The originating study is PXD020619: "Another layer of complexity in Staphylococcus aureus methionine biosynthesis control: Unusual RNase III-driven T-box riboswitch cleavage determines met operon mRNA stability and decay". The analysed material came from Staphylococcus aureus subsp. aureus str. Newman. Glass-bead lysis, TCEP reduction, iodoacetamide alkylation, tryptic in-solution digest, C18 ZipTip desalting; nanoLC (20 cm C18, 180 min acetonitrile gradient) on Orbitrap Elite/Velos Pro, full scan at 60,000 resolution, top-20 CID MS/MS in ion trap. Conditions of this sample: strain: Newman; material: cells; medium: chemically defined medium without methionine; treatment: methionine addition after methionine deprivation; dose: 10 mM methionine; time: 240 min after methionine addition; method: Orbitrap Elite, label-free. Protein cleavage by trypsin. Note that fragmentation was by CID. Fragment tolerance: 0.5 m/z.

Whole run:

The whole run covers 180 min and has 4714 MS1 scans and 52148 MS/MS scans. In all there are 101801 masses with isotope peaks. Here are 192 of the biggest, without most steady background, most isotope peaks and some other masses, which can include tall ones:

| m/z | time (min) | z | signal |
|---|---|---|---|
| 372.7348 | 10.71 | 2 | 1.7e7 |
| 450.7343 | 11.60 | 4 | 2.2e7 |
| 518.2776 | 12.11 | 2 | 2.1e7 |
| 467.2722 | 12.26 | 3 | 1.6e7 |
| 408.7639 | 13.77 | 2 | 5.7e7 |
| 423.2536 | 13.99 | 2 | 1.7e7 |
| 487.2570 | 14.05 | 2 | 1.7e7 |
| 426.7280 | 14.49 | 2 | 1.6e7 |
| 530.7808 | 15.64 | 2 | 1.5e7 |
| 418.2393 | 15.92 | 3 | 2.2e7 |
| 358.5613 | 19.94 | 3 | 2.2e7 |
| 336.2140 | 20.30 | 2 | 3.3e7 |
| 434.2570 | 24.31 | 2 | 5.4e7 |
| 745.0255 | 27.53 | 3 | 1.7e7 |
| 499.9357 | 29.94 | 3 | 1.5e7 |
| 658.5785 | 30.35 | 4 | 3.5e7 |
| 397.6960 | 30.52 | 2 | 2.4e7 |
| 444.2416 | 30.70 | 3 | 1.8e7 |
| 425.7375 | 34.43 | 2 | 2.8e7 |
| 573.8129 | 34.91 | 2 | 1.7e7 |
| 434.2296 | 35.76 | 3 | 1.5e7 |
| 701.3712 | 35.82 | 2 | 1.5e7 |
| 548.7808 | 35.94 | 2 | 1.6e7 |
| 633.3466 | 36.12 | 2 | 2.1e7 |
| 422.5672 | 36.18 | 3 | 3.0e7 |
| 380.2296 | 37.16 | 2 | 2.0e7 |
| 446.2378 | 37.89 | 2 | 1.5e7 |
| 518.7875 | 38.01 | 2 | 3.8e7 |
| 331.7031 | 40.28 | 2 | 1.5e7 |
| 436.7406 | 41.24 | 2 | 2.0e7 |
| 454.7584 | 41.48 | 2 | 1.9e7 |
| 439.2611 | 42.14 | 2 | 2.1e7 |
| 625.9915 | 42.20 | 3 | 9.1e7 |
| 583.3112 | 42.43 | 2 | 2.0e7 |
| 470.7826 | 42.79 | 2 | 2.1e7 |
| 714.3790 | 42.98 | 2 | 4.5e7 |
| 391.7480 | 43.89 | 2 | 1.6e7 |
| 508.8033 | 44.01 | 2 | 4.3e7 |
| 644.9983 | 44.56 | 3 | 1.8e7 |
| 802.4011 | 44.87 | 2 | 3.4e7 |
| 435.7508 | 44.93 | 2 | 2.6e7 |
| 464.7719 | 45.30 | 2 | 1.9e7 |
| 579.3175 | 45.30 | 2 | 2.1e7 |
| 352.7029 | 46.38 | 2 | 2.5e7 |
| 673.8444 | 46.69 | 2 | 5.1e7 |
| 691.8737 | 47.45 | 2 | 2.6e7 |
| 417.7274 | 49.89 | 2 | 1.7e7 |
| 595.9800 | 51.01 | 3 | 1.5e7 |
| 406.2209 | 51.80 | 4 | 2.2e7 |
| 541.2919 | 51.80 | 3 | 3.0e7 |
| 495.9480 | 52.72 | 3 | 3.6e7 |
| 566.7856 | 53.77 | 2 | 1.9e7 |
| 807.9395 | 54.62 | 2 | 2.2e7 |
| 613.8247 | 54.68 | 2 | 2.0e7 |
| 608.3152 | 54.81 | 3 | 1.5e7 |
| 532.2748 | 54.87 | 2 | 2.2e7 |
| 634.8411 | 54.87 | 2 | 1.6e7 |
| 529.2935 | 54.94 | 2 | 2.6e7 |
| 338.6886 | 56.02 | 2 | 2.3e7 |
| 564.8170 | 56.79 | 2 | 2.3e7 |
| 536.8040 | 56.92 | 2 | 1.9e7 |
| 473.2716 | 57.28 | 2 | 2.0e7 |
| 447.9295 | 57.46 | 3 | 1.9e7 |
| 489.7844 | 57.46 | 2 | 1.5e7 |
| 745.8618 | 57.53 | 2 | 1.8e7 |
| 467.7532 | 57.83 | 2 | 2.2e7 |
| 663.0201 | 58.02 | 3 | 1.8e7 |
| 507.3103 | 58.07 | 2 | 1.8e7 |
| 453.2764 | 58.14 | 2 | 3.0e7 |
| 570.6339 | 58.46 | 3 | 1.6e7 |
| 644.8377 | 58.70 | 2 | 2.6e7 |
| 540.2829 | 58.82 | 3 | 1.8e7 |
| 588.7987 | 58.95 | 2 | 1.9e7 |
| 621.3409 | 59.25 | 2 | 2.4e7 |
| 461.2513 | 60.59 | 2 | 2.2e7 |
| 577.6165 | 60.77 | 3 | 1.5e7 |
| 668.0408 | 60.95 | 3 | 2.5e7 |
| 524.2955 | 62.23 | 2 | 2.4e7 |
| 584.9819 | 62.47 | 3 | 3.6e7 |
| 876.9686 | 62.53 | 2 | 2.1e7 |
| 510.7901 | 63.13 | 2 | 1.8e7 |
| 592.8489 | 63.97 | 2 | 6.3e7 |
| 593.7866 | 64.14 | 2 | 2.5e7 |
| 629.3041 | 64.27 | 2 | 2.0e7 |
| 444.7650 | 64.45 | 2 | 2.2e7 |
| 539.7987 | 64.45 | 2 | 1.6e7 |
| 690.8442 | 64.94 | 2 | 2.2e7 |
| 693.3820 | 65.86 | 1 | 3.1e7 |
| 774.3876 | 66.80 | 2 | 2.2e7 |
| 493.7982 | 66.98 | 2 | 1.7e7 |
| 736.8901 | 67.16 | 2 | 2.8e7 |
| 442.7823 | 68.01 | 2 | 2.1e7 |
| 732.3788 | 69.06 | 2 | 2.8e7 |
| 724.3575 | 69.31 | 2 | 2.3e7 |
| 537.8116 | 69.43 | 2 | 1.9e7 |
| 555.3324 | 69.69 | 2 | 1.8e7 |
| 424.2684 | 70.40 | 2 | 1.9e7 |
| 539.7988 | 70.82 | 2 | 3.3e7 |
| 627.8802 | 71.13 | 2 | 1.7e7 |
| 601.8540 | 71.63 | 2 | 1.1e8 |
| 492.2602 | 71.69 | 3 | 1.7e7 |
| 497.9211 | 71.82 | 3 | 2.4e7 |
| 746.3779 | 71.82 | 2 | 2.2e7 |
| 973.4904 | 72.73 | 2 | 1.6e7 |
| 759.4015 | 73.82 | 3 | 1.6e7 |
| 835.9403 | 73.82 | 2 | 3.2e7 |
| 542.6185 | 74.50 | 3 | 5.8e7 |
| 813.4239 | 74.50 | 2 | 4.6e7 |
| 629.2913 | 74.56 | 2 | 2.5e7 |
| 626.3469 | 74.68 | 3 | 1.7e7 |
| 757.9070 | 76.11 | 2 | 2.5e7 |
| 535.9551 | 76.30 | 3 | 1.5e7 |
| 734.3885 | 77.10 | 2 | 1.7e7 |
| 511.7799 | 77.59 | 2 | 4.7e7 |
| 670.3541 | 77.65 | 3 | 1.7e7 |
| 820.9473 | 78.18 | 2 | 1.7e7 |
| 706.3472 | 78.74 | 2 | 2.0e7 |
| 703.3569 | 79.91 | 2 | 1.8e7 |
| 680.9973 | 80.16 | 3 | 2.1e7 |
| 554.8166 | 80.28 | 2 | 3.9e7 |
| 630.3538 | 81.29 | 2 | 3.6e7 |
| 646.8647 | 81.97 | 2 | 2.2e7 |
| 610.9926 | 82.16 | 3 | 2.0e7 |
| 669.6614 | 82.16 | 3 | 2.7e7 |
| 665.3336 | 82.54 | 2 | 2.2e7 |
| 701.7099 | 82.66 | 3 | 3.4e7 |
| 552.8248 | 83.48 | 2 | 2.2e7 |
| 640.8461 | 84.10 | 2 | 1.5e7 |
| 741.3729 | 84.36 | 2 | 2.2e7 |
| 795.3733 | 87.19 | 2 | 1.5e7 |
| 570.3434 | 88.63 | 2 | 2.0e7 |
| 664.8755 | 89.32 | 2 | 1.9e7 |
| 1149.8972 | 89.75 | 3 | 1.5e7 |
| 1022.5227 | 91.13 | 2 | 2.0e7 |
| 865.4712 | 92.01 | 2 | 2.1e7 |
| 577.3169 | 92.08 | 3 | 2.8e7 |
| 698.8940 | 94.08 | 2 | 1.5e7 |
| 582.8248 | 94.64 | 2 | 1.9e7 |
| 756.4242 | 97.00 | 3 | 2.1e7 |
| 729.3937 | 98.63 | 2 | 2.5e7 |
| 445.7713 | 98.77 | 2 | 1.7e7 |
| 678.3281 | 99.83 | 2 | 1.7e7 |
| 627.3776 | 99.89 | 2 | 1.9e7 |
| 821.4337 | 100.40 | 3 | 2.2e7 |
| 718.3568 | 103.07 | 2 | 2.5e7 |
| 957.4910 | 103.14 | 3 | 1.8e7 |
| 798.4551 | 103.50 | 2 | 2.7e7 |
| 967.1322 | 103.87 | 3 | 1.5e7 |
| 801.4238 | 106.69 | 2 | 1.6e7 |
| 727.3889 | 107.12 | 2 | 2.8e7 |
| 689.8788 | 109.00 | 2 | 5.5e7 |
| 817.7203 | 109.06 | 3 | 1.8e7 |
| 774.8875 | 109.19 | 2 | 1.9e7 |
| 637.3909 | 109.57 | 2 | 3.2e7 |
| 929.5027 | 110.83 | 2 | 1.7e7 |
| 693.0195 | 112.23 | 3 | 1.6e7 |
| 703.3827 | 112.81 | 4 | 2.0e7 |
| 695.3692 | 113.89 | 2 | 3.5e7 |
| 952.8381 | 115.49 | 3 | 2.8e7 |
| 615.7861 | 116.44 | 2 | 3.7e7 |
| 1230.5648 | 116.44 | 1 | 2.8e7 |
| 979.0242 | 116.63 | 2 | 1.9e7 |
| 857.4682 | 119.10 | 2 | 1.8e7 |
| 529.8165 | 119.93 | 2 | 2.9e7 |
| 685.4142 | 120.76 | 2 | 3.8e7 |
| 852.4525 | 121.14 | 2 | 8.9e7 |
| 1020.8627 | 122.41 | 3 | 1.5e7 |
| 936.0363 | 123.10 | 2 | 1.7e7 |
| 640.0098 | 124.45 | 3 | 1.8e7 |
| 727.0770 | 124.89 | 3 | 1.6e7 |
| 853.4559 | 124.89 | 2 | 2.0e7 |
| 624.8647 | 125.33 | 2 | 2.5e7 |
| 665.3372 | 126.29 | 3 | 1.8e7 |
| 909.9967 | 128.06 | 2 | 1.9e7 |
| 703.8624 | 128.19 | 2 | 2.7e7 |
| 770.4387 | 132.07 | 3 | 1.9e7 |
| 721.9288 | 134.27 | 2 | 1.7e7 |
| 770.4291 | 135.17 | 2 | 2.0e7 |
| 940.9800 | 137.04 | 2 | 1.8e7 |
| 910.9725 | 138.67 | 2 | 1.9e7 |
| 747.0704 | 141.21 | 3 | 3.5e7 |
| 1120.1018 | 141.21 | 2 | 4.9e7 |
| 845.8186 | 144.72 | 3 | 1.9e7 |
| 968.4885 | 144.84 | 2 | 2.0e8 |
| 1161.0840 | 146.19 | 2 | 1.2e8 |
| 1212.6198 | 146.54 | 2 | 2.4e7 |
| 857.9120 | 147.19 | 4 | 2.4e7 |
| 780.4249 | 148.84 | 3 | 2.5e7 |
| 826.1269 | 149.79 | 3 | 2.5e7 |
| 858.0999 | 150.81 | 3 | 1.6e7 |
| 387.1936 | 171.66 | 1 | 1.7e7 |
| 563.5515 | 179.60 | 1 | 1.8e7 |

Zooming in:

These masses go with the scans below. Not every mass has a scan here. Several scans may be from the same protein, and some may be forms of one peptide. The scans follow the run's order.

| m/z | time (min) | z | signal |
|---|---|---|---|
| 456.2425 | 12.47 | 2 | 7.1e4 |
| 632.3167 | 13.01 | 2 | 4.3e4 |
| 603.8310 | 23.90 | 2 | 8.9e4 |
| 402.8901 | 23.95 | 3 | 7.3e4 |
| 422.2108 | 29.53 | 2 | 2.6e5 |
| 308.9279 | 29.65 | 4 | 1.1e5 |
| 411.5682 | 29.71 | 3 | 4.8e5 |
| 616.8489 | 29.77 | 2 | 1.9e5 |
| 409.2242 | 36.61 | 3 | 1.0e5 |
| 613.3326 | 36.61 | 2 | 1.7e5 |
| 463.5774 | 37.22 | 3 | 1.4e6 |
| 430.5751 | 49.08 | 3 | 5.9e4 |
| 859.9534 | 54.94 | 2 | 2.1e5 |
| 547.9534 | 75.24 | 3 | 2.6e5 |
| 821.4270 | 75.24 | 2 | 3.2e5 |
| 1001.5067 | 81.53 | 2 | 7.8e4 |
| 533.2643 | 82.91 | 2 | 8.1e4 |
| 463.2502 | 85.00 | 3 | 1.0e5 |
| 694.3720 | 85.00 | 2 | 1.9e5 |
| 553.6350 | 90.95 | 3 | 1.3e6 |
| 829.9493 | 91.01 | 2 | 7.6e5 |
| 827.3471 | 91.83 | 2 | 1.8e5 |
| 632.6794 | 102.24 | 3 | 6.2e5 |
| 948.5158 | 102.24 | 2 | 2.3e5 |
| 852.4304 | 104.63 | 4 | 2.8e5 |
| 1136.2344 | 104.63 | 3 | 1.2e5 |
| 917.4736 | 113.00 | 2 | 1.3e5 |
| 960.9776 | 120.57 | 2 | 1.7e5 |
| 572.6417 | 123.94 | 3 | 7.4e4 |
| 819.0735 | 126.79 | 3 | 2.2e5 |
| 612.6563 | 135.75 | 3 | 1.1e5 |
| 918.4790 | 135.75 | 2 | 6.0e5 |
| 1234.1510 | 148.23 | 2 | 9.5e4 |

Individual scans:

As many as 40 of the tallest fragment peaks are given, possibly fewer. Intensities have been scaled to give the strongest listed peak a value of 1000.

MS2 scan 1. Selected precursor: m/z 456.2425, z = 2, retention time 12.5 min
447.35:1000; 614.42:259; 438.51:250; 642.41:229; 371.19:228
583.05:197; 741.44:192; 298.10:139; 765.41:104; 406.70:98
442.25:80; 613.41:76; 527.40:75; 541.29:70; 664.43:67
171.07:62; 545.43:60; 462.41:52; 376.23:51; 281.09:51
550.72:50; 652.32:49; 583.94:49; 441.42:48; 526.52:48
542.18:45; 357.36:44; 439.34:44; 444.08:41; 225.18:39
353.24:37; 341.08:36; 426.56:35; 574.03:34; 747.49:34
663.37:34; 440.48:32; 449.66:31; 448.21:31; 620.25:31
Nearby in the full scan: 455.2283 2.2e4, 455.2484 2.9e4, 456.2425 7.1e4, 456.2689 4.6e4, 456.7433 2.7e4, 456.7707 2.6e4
Top hit: C(cam)HSGPLLK, 99%
Assignments: {"527.40": "y5", "614.42": "y6", "376.23": "y7 2+", "298.10": "b2", "442.25": "b4", "652.32": "b6", "765.41": "b7", "747.49": "b7-H2O", "447.35": "parent-H2O 2+"}

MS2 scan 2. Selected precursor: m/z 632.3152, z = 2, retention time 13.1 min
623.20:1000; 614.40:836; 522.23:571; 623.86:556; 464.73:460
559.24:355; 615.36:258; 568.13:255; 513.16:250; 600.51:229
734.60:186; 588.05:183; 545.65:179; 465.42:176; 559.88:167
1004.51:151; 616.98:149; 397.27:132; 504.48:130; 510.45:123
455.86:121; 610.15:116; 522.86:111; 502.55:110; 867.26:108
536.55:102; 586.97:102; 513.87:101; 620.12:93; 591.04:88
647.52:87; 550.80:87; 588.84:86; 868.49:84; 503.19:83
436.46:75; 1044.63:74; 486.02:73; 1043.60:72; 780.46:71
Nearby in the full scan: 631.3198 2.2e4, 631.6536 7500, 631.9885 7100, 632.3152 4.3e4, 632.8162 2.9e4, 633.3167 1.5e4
Top hit: GYN(deam)GHSHIHIK, 98%
Assignments: {"397.27": "y3", "510.45": "y4", "647.52": "y5", "734.60": "y6", "436.46": "y7 2+", "464.73": "y8 2+", "1043.60": "y9", "522.23": "y9 2+", "867.26": "b8", "1004.51": "b9", "559.24": "b10 2+", "513.16": "b5-NH3", "623.20": "parent-H2O 2+"}

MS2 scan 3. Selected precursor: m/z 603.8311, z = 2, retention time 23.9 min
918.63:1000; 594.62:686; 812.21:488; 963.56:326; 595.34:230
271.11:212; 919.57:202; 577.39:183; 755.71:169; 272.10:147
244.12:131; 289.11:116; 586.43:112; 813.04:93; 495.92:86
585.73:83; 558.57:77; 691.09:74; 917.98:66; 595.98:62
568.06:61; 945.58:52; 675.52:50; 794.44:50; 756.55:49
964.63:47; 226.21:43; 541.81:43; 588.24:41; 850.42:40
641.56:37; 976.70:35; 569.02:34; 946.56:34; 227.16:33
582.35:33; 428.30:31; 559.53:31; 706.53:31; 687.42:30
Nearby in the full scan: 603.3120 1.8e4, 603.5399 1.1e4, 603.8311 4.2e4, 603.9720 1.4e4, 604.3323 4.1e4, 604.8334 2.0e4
Top hit: C(cam)KPTTVYIPK, 99%
Assignments: {"244.12": "y2", "918.63": "y8", "289.11": "b2", "588.24": "b5", "687.42": "b6", "850.42": "b7", "963.56": "b8", "226.21": "y2-H2O", "271.11": "b2-H2O", "945.58": "b8-H2O", "594.62": "parent-H2O 2+", "919.57": "y8 isotope", "964.63": "b8 isotope"}

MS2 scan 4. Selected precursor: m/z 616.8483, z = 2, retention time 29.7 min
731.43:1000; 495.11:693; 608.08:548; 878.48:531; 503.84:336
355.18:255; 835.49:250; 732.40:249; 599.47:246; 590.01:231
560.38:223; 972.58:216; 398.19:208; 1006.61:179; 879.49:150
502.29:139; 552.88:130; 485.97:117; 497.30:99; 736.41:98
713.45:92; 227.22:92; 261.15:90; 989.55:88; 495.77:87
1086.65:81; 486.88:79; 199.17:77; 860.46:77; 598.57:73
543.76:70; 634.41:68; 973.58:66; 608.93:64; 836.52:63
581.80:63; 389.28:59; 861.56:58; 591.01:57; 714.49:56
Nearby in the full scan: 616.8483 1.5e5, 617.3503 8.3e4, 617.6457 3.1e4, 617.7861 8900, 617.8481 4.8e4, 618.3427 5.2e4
Top hit: LLQFPHVHNK, 99%
Assignments: {"261.15": "y2", "398.19": "y3", "497.30": "y4", "634.41": "y5", "731.43": "y6", "878.48": "y7", "1006.61": "y8", "503.84": "y8 2+", "560.38": "y9 2+", "227.22": "b2", "355.18": "b3", "502.29": "b4", "599.47": "b5", "736.41": "b6", "835.49": "b7", "972.58": "b8", "1086.65": "b9", "543.76": "b9 2+", "713.45": "y6-H2O", "860.46": "y7-H2O", "989.55": "y8-NH3", "199.17": "a2", "608.08": "parent-H2O 2+", "732.40": "y6 isotope", "836.52": "b7 isotope", "879.49": "y7 isotope", "973.58": "b8 isotope"}

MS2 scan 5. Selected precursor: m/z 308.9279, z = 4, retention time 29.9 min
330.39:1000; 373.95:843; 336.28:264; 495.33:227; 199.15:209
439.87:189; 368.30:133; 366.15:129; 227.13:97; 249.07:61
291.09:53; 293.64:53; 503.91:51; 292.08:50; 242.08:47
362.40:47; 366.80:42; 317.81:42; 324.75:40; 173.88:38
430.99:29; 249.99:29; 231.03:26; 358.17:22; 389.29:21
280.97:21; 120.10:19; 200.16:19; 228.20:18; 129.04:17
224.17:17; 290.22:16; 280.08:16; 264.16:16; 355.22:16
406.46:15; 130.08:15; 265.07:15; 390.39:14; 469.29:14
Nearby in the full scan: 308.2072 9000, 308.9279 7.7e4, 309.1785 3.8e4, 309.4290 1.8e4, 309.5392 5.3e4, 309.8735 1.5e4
Top hit: LLQFPHVHNK, 99%
Assignments: {"317.81": "y5 2+", "366.15": "y6 2+", "439.87": "y7 2+", "503.91": "y8 2+", "336.28": "y8 3+", "373.95": "y9 3+", "227.13": "b2", "199.15": "a2"}

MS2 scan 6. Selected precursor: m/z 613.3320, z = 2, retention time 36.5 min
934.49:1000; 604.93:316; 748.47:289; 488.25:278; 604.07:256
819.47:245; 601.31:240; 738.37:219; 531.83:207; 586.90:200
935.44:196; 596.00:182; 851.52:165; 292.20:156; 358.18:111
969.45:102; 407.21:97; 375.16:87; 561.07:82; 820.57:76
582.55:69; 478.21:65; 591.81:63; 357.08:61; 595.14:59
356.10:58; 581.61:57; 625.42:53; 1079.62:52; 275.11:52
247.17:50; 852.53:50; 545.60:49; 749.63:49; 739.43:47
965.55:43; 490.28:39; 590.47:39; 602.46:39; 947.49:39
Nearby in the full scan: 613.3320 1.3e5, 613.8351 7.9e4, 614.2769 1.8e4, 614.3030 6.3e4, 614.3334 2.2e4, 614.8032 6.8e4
Top hit: YKDAFIINNK, 99%
Assignments: {"375.16": "y3", "488.25": "y4", "601.31": "y5", "748.47": "y6", "819.47": "y7", "934.49": "y8", "531.83": "y9 2+", "292.20": "b2", "407.21": "b3", "478.21": "b4", "625.42": "b5", "738.37": "b6", "851.52": "b7", "965.55": "b8", "1079.62": "b9", "358.18": "y3-NH3", "275.11": "b2-NH3", "947.49": "b8-H2O", "602.46": "y5 isotope", "739.43": "b6 isotope", "749.63": "y6 isotope", "820.57": "y7 isotope", "852.53": "b7 isotope", "935.44": "y8 isotope"}

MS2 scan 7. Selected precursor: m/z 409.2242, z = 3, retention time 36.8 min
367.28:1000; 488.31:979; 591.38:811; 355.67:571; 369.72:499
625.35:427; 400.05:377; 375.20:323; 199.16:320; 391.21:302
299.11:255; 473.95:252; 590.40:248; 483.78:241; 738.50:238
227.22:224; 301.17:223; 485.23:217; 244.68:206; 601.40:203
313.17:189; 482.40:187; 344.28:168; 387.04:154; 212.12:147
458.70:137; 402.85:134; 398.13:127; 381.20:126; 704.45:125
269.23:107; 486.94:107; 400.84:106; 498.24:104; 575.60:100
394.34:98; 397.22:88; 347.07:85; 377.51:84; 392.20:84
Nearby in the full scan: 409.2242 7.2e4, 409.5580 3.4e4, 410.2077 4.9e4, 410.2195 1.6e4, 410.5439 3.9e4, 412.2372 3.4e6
The same neutral mass as scan 6, in a different charge state and at about the same time. Shared peaks include scan 6's b5, b6, y3, y4 and y5.
Top hit: YKDAFIINNK, 90%
Assignments: {"375.20": "y3", "488.31": "y4", "244.68": "y4 2+", "601.40": "y5", "301.17": "y5 2+", "625.35": "b5", "313.17": "b5 2+", "738.50": "b6", "369.72": "b6 2+"}

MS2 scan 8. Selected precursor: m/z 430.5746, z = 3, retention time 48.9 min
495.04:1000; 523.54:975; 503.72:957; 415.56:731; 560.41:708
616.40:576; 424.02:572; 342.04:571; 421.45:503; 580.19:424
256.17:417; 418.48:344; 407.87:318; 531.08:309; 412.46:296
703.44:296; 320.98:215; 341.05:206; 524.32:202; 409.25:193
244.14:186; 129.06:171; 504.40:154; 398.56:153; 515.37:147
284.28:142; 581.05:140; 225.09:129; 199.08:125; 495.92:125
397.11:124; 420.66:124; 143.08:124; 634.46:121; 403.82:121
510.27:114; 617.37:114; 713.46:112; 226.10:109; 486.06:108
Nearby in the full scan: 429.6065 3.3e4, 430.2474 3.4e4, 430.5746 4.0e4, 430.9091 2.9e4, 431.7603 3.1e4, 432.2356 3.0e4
Relative to scan 4, this peptide measures about 57.02 Da heavier. Recurring here: scan 4's y5, y8 2+ and y9 2+. Shifted by that mass: that scan's b2 to 284.28.
Top hit: (cam)-LLQFPHVHNK, 85%; else none of these, 15%
Assignments: {"634.46": "y5", "503.72": "y8 2+", "560.41": "y9 2+", "284.28": "b2", "397.11": "b6 2+", "515.37": "b8 2+", "129.06": "y1-H2O", "244.14": "y2-NH3", "143.08": "a1", "256.17": "a2"}

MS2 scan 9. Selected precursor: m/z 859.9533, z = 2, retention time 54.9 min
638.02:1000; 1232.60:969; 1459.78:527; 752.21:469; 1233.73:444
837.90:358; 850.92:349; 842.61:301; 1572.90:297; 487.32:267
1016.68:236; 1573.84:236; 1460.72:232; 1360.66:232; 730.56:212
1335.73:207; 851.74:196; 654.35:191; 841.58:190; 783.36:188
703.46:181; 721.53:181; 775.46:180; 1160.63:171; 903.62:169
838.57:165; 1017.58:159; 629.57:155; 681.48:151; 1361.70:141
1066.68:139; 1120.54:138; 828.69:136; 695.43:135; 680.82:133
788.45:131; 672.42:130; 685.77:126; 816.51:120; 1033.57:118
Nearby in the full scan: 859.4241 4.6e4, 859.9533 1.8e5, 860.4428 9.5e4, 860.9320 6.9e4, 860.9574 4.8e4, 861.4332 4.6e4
Top hit: TVEDNRTSLTDQVLK, 99%
Assignments: {"487.32": "y4", "703.46": "y6", "816.51": "y7", "903.62": "y8", "1160.63": "y10", "638.02": "y11 2+", "695.43": "y12 2+", "1016.68": "b9", "1232.60": "b11", "1360.66": "b12", "1459.78": "b13", "730.56": "b13 2+", "1572.90": "b14", "788.45": "a7", "850.92": "parent-H2O 2+", "1017.58": "b9 isotope", "1233.73": "b11 isotope", "1361.70": "b12 isotope", "1460.72": "b13 isotope", "1573.84": "b14 isotope"}

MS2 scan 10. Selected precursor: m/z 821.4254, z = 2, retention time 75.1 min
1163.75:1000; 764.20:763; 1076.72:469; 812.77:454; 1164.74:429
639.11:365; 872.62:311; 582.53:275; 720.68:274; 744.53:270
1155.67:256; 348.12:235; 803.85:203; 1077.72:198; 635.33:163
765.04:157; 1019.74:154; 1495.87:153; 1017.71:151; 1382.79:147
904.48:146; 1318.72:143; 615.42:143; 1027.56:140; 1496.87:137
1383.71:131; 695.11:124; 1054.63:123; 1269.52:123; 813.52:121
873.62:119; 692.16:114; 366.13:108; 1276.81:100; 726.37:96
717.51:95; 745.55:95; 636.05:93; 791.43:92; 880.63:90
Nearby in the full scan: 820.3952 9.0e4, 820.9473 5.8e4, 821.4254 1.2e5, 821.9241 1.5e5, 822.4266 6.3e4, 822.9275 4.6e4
Top hit: DSYISGFKENQLIK, 99%
Assignments: {"615.42": "y5", "744.53": "y6", "872.62": "y7", "1019.74": "y8", "1076.72": "y9", "1163.75": "y10", "582.53": "y10 2+", "1276.81": "y11", "639.11": "y11 2+", "720.68": "y12 2+", "764.20": "y13 2+", "366.13": "b3", "1027.56": "b9", "1269.52": "b11", "1382.79": "b12", "692.16": "b12 2+", "1495.87": "b13", "348.12": "b3-H2O", "812.77": "parent-H2O 2+", "745.55": "y6 isotope", "873.62": "y7 isotope", "1077.72": "y9 isotope", "1164.74": "y10 isotope", "1383.71": "b12 isotope", "1496.87": "b13 isotope"}

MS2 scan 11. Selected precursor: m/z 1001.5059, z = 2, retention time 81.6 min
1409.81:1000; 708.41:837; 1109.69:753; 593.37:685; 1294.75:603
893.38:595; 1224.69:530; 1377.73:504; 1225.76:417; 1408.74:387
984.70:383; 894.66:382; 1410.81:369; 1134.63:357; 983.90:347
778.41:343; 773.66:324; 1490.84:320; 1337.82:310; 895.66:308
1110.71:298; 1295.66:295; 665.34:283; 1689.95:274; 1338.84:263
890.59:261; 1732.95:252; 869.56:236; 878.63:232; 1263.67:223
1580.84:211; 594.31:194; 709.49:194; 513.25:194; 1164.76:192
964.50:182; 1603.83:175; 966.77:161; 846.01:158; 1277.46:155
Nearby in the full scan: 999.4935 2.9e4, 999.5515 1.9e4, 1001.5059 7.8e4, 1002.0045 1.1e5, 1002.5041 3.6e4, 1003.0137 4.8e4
Top hit: NVVSGHAIDAC(cam)GIN(deam)GLYIK, 99%
Assignments: {"593.37": "y5", "708.41": "y6", "878.63": "y8", "1109.69": "y10", "1224.69": "y11", "1337.82": "y12", "1408.74": "y13", "773.66": "y14 2+", "1689.95": "y16", "665.34": "b7", "778.41": "b8", "893.38": "b9", "964.50": "b10", "1294.75": "b13", "1409.81": "b14", "1164.76": "b12-NH3", "1277.46": "b13-NH3", "709.49": "y6 isotope", "1110.71": "y10 isotope", "1225.76": "y11 isotope", "1295.66": "b13 isotope", "1338.84": "y12 isotope", "1410.81": "b14 isotope"}

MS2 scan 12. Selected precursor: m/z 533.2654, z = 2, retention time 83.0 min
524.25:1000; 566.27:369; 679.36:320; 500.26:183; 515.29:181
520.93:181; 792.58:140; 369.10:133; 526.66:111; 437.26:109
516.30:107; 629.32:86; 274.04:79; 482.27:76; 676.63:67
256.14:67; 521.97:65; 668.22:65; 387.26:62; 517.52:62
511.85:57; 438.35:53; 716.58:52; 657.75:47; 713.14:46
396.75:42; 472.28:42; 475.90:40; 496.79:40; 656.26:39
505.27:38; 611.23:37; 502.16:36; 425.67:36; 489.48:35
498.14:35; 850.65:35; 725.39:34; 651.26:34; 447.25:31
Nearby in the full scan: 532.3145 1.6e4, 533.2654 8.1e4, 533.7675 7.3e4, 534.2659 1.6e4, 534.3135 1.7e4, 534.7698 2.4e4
Top hit: DGTLIEFDR, 99%
Assignments: {"437.26": "y3", "566.27": "y4", "679.36": "y5", "792.58": "y6", "396.75": "y6 2+", "447.25": "y7 2+", "475.90": "y8 2+", "274.04": "b3", "387.26": "b4", "500.26": "b5", "629.32": "b6", "256.14": "b3-H2O", "369.10": "b4-H2O", "482.27": "b5-H2O", "611.23": "b6-H2O", "472.28": "a5", "524.25": "parent-H2O 2+"}

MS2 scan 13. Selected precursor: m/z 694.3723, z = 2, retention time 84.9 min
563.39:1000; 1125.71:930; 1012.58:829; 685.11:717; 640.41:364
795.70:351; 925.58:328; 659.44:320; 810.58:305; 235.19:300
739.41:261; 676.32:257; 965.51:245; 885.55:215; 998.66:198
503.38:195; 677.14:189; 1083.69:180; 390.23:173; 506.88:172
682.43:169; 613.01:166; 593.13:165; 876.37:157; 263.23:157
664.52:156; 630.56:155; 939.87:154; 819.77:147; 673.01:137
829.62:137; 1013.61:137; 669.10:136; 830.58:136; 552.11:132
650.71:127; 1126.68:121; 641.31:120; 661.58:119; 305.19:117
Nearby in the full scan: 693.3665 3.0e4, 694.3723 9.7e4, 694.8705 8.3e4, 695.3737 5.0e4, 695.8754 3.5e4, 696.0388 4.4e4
Top hit: YVISDAVHIGWK, 99%
Assignments: {"390.23": "y3", "503.38": "y4", "640.41": "y5", "739.41": "y6", "810.58": "y7", "925.58": "y8", "1012.58": "y9", "506.88": "y9 2+", "1125.71": "y10", "563.39": "y10 2+", "613.01": "y11 2+", "263.23": "b2", "885.55": "b8", "998.66": "b9", "235.19": "a2", "685.11": "parent-H2O 2+", "641.31": "y5 isotope", "1013.61": "y9 isotope", "1126.68": "y10 isotope"}

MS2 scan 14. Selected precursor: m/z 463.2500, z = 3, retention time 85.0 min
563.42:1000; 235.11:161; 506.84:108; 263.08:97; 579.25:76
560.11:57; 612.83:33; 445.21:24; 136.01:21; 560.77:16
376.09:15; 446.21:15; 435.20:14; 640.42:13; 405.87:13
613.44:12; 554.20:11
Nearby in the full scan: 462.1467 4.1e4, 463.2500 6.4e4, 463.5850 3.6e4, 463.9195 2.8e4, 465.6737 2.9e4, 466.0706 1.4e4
The same neutral mass as scan 13, at another charge and at about the same time. Recurring here: that scan's b2, y9 2+ and y10 2+.
Top hit: YVISDAVHIGWK, 90%
Assignments: {"506.84": "y9 2+", "563.42": "y10 2+", "263.08": "b2", "445.21": "b4-H2O", "560.11": "b5-H2O", "235.11": "a2"}

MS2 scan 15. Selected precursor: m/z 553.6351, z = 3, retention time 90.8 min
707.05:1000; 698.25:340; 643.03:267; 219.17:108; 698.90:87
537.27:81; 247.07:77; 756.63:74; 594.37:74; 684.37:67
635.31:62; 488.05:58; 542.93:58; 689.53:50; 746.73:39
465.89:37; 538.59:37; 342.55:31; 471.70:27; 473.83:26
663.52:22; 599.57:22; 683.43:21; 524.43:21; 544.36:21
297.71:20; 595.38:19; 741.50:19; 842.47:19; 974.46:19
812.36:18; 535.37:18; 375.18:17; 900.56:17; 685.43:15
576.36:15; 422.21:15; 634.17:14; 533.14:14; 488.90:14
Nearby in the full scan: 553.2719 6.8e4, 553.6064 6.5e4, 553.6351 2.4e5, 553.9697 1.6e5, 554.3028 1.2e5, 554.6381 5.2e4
Top hit: FVQSLLETFPVHNK, 99%
Assignments: {"594.37": "y5", "297.71": "y5 2+", "842.47": "y7", "542.93": "y9 2+", "599.57": "y10 2+", "643.03": "y11 2+", "707.05": "y12 2+", "471.70": "y12 3+", "756.63": "y13 2+", "247.07": "b2", "524.43": "b9-H2O 2+", "219.17": "a2", "698.25": "y12-H2O 2+ or y12-NH3 2+", "595.38": "y5 isotope"}

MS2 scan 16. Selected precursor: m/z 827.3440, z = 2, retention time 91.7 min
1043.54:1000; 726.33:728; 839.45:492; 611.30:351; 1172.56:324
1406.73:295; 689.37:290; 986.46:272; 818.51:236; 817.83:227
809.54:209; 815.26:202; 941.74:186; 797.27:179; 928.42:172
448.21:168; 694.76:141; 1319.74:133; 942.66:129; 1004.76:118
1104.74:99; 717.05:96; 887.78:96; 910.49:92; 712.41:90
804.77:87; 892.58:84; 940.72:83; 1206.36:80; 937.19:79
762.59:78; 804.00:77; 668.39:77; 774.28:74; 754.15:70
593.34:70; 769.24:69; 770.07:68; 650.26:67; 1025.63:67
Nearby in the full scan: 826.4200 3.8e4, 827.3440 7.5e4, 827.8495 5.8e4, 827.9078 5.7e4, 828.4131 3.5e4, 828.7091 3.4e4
Top hit: SC(cam)SFEGFIDYSGER, 99%
Assignments: {"448.21": "y4", "726.33": "y6", "839.45": "y7", "986.46": "y8", "1043.54": "y9", "1172.56": "y10", "1319.74": "y11", "1406.73": "y12", "668.39": "b6", "815.26": "b7", "928.42": "b8", "1206.36": "b10", "650.26": "b6-H2O", "797.27": "b7-H2O", "910.49": "b8-H2O", "611.30": "y5 or b5", "818.51": "parent-H2O 2+"}

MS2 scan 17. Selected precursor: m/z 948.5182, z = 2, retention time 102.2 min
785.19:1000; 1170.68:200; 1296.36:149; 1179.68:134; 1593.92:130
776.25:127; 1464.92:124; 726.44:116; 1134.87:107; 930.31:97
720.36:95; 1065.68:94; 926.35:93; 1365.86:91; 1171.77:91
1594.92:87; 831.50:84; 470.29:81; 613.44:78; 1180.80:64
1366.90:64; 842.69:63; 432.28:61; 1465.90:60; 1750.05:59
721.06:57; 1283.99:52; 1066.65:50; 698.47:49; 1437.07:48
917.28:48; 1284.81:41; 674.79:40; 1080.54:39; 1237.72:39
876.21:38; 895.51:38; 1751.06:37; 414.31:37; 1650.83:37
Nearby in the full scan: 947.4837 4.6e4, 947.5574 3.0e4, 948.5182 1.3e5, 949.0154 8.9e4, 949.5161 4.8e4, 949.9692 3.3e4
Top hit: LVDERIPEINWVEGVK, 99%
Assignments: {"432.28": "y4", "831.50": "y7", "1170.68": "y10", "720.36": "y12 2+", "785.19": "y13 2+", "842.69": "y14 2+", "613.44": "b5", "726.44": "b6", "1065.68": "b9", "1179.68": "b10", "1365.86": "b11", "1464.92": "b12", "1593.92": "b13", "1650.83": "b14", "1750.05": "b15", "414.31": "y4-H2O", "776.25": "y13-H2O 2+", "698.47": "a6", "1066.65": "b9 isotope", "1171.77": "y10 isotope", "1180.80": "b10 isotope", "1366.90": "b11 isotope", "1465.90": "b12 isotope", "1594.92": "b13 isotope", "1751.06": "b15 isotope"}

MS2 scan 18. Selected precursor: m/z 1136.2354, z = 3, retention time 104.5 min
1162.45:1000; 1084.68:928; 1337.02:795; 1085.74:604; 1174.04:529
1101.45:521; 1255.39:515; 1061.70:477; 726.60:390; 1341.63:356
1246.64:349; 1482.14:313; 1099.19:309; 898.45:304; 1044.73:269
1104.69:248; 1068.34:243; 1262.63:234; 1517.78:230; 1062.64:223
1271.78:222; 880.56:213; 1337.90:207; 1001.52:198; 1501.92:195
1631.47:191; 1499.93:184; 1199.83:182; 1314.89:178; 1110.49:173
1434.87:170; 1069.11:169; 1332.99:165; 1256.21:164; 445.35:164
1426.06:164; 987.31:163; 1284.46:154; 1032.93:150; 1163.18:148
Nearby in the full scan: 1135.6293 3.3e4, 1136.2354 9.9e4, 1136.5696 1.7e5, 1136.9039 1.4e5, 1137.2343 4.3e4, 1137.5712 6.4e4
Top hit: LYESNKYYPIYGSSELGKDDPFNPAIALNK, 90%
Assignments: {"445.35": "y4", "726.60": "y7", "1084.68": "y10", "1199.83": "y11", "1314.89": "y12", "1499.93": "y14", "987.31": "y19 2+", "1174.04": "y22 2+", "1255.39": "y23 2+", "1337.02": "y24 2+", "1001.52": "y27 3+", "1061.70": "b8", "1271.78": "b10", "1434.87": "b11", "1104.69": "b19 2+", "1162.45": "b20 2+", "1284.46": "b22 2+", "1482.14": "b26 2+", "880.56": "b7-H2O", "1062.64": "b8 isotope", "1085.74": "y10 isotope"}

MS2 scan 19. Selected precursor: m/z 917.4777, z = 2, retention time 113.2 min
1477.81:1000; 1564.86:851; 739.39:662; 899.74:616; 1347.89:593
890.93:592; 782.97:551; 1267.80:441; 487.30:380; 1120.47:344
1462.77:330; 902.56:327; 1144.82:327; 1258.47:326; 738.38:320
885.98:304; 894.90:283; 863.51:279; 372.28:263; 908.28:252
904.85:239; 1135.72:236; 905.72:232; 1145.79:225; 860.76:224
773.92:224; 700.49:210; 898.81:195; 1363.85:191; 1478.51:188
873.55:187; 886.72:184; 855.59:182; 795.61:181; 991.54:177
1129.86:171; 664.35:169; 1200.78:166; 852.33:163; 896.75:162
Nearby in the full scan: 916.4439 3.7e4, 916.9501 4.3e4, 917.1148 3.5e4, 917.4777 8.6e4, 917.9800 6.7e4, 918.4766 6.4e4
Top hit: (cam)-VLSPLFEQYNVDPQK, 60%; else none of these, 40%
Assignments: {"372.28": "y3", "487.30": "y4", "700.49": "y6", "863.51": "y7", "991.54": "y8", "1120.47": "y9", "1267.80": "y10", "1477.81": "y12", "739.39": "y12 2+", "1564.86": "y13", "782.97": "y13 2+", "1347.89": "b11", "1462.77": "b12", "773.92": "y13-H2O 2+"}

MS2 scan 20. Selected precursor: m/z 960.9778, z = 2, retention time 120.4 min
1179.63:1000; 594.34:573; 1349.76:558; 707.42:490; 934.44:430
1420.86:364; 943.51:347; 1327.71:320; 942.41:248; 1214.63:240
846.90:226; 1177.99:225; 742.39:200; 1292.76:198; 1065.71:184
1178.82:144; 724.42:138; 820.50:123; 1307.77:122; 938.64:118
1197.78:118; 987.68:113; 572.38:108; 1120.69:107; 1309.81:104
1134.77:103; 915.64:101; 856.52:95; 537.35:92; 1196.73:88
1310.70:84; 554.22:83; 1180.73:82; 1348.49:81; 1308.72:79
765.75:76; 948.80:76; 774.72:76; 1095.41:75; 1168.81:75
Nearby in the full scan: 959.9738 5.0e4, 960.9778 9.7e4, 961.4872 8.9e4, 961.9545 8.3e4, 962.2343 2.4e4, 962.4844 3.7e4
Top hit: DLGSQAGINMNIIGNEFK, 99%
Assignments: {"537.35": "y4", "594.34": "y5", "707.42": "y6", "820.50": "y7", "934.44": "y8", "1065.71": "y9", "1179.63": "y10", "1292.76": "y11", "1349.76": "y12", "1420.86": "y13", "846.90": "y16 2+", "572.38": "b6", "742.39": "b8", "856.52": "b9", "1214.63": "b12", "1327.71": "b13", "554.22": "b6-H2O", "724.42": "b8-H2O", "1180.73": "y10 isotope"}

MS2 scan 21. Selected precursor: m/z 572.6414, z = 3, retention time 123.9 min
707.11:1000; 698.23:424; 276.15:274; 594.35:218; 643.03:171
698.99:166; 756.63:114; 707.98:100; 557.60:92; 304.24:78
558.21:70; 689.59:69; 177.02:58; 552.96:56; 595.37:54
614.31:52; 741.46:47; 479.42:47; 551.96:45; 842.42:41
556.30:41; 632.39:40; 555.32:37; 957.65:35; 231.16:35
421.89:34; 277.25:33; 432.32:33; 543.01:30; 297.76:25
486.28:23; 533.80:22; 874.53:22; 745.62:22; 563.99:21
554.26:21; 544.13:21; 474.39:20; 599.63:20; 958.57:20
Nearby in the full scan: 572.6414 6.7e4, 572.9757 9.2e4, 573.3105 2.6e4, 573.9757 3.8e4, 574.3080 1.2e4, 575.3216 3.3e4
Against scan 15, the neutral mass is about 57.02 Da heavier. Recurring here: scan 15's y5, y5 2+, y7, y9 2+, y11 2+, y12 2+ and y13 2+. Moved by the same mass: that scan's b2 to 304.24.
Top hit: (cam)-FVQSLLETFPVHNK, 85%; else none of these, 15%
Assignments: {"594.35": "y5", "297.76": "y5 2+", "741.46": "y6", "842.42": "y7", "421.89": "y7 2+", "486.28": "y8 2+", "543.01": "y9 2+", "643.03": "y11 2+", "707.11": "y12 2+", "756.63": "y13 2+", "304.24": "b2", "432.32": "b3", "632.39": "b5", "874.53": "b7", "533.80": "y9-H2O 2+", "614.31": "b5-H2O", "552.96": "b9-H2O 2+", "276.15": "a2", "698.23": "y12-H2O 2+ or y12-NH3 2+", "595.37": "y5 isotope"}

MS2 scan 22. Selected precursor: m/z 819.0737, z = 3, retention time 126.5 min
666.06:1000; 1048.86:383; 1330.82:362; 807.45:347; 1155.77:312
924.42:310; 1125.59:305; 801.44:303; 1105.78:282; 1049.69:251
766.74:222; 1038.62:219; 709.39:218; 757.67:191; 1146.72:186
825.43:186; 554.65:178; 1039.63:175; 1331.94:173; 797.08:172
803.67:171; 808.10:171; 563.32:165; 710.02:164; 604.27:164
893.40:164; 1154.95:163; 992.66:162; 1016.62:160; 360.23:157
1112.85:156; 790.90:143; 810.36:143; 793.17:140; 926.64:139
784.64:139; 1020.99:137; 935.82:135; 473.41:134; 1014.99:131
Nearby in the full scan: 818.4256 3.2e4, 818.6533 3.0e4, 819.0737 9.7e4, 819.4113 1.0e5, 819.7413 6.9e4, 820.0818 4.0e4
Top hit: RDYEFNVNSPEFQDLELLVK, 90%
Assignments: {"1330.82": "y11", "666.06": "y11 2+", "709.39": "y12 2+", "766.74": "y13 2+", "825.43": "b6", "924.42": "b7", "1038.62": "b8", "1125.59": "b9", "563.32": "b9 2+", "992.66": "b16 2+", "1048.86": "b17 2+", "1105.78": "b18 2+", "1154.95": "b19 2+", "757.67": "y13-H2O 2+", "807.45": "b6-H2O", "1039.63": "b8 isotope", "1331.94": "y11 isotope"}

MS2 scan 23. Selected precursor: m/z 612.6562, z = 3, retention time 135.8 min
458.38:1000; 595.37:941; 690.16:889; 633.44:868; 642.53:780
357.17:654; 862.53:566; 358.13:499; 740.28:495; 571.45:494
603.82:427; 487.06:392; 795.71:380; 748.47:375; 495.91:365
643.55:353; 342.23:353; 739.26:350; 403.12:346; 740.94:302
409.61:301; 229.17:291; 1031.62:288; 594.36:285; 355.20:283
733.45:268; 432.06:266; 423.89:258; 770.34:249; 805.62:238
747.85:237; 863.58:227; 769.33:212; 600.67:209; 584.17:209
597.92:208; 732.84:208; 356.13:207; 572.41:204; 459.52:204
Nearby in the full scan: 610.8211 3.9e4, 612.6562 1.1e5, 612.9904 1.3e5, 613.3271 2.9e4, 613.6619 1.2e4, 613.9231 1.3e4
Top hit: NNIFEDIQGYALTPLK, 99%
Assignments: {"357.17": "y3", "458.38": "y4", "571.45": "y5", "642.53": "y6", "805.62": "y7", "862.53": "y8", "432.06": "y8 2+", "495.91": "y9 2+", "747.85": "y13 2+", "229.17": "b2", "342.23": "b3", "733.45": "b6", "1031.62": "b9", "597.92": "b10 2+", "633.44": "b11 2+", "690.16": "b12 2+", "740.28": "b13 2+", "459.52": "y4 isotope", "572.41": "y5 isotope", "643.55": "y6 isotope", "863.58": "y8 isotope"}

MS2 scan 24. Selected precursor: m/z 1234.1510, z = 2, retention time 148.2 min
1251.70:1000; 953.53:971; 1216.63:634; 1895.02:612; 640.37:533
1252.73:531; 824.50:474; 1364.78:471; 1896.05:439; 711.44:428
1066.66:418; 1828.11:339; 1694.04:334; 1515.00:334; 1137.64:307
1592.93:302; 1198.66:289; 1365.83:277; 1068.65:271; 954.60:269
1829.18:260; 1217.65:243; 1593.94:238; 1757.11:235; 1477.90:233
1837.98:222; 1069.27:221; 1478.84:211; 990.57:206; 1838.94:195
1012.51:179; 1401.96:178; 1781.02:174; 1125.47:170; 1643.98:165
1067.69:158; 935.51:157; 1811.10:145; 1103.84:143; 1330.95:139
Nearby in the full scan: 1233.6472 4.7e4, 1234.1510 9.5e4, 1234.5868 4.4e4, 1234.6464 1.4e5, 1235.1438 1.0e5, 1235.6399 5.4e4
Top hit: AFLLGAGGSTDLINAIELASQYDK, 90%
Assignments: {"640.37": "y5", "711.44": "y6", "824.50": "y7", "953.53": "y8", "1066.66": "y9", "1137.64": "y10", "1251.70": "y11", "1364.78": "y12", "1477.90": "y13", "1592.93": "y14", "1694.04": "y15", "1781.02": "y16", "1837.98": "y17", "1895.02": "y18", "1068.65": "y21 2+", "1125.47": "y22 2+", "990.57": "b11", "1216.63": "b13", "1330.95": "b14", "1401.96": "b15", "1515.00": "b16", "1643.98": "b17", "1757.11": "b18", "1828.11": "b19", "935.51": "y8-H2O", "1811.10": "b19-NH3", "1198.66": "y23 2+ or b13-H2O", "954.60": "y8 isotope", "1067.69": "y9 isotope", "1217.65": "b13 isotope", "1252.73": "y11 isotope", "1365.83": "y12 isotope", "1478.84": "y13 isotope", "1593.94": "y14 isotope", "1829.18": "b19 isotope", "1838.94": "y17 isotope", "1896.05": "y18 isotope"}

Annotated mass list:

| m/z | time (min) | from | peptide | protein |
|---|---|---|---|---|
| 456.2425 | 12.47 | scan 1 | C(cam)HSGPLLK | Rhamnogalacturonase A/B/Epimerase-like pectate lyase domain-containing protein (A0A0H3KHK9) |
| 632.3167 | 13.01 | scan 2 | GYN(deam)GHSHIHIK | Rhamnogalacturonase A/B/Epimerase-like pectate lyase domain-containing protein (A0A0H3KHK9) |
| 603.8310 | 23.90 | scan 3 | C(cam)KPTTVYIPK | Rhamnogalacturonase A/B/Epimerase-like pectate lyase domain-containing protein (A0A0H3KHK9) |
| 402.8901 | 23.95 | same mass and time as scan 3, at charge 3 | C(cam)KPTTVYIPK | Rhamnogalacturonase A/B/Epimerase-like pectate lyase domain-containing protein (A0A0H3KHK9) |
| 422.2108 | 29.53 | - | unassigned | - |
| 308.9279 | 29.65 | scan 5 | LLQFPHVHNK | dltD |
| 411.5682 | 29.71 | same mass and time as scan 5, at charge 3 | LLQFPHVHNK | dltD |
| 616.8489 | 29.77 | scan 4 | LLQFPHVHNK | dltD |
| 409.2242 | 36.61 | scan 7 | YKDAFIINNK | Rhamnogalacturonase A/B/Epimerase-like pectate lyase domain-containing protein (A0A0H3KHK9) |
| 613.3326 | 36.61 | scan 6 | YKDAFIINNK | Rhamnogalacturonase A/B/Epimerase-like pectate lyase domain-containing protein (A0A0H3KHK9) |
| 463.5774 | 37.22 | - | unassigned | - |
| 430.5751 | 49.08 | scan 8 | (cam)-LLQFPHVHNK | dltD |
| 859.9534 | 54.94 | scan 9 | TVEDNRTSLTDQVLK | dltD |
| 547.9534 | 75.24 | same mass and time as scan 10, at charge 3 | DSYISGFKENQLIK | dltD |
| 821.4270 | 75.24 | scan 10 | DSYISGFKENQLIK | dltD |
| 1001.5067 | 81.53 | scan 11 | NVVSGHAIDAC(cam)GIN(deam)GLYIK | Rhamnogalacturonase A/B/Epimerase-like pectate lyase domain-containing protein (A0A0H3KHK9) |
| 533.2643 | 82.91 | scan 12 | DGTLIEFDR | Haloacid dehalogenase-like hydrolase (A0A0H3K6G3) |
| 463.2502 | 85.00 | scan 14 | YVISDAVHIGWK | dltD |
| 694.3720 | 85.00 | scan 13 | YVISDAVHIGWK | dltD |
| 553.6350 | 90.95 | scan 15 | FVQSLLETFPVHNK | Haloacid dehalogenase-like hydrolase (A0A0H3K6G3) |
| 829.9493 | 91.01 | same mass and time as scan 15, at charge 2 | FVQSLLETFPVHNK | Haloacid dehalogenase-like hydrolase (A0A0H3K6G3) |
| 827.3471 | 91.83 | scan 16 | SC(cam)SFEGFIDYSGER | Rhamnogalacturonase A/B/Epimerase-like pectate lyase domain-containing protein (A0A0H3KHK9) |
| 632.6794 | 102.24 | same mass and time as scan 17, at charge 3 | LVDERIPEINWVEGVK | Haloacid dehalogenase-like hydrolase (A0A0H3K6G3) |
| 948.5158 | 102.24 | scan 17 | LVDERIPEINWVEGVK | Haloacid dehalogenase-like hydrolase (A0A0H3K6G3) |
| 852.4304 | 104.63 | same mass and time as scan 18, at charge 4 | LYESNKYYPIYGSSELGKDDPFNPAIALNK | dltD |
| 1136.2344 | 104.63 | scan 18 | LYESNKYYPIYGSSELGKDDPFNPAIALNK | dltD |
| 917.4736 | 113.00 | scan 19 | (cam)-VLSPLFEQYNVDPQK (uncertain) | Haloacid dehalogenase-like hydrolase (A0A0H3K6G3), if the peptide is right |
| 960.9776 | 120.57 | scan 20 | DLGSQAGINMNIIGNEFK | Rhamnogalacturonase A/B/Epimerase-like pectate lyase domain-containing protein (A0A0H3KHK9) |
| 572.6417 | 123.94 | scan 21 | (cam)-FVQSLLETFPVHNK | Haloacid dehalogenase-like hydrolase (A0A0H3K6G3) |
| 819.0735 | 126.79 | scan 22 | RDYEFNVNSPEFQDLELLVK | dltD |
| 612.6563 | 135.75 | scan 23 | NNIFEDIQGYALTPLK | Rhamnogalacturonase A/B/Epimerase-like pectate lyase domain-containing protein (A0A0H3KHK9) |
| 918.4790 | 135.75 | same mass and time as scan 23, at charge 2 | NNIFEDIQGYALTPLK | Rhamnogalacturonase A/B/Epimerase-like pectate lyase domain-containing protein (A0A0H3KHK9) |
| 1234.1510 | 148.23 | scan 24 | AFLLGAGGSTDLINAIELASQYDK | dltD |

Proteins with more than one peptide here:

- Scans 1, 2, 3, 6, 7, 11, 16, 20 and 23: 8 peptides of Rhamnogalacturonase A/B/Epimerase-like pectate lyase domain-containing protein (NWMN_1855, A0A0H3KHK9). These scans cover residues 31-40, 68-75, 85-95, 130-162, 232-257 and 284-301 of its 365 residues.
- Scans 4, 5, 8, 9, 10, 13, 14, 18, 22 and 24: 7 peptides of Protein DltD (dltD, A0A0H3K6Z5). These scans cover residues 35-49, 57-86, 93-116, 171-180, 195-208, 275-294 and 354-365 of its 391 residues.
- Scans 12, 15, 17 and 21: 3 peptides of Haloacid dehalogenase-like hydrolase (NWMN_0517, A0A0H3K6G3). These scans cover residues 9-17, 26-39 and 90-105 of its 227 residues. Scan 19 may belong here too.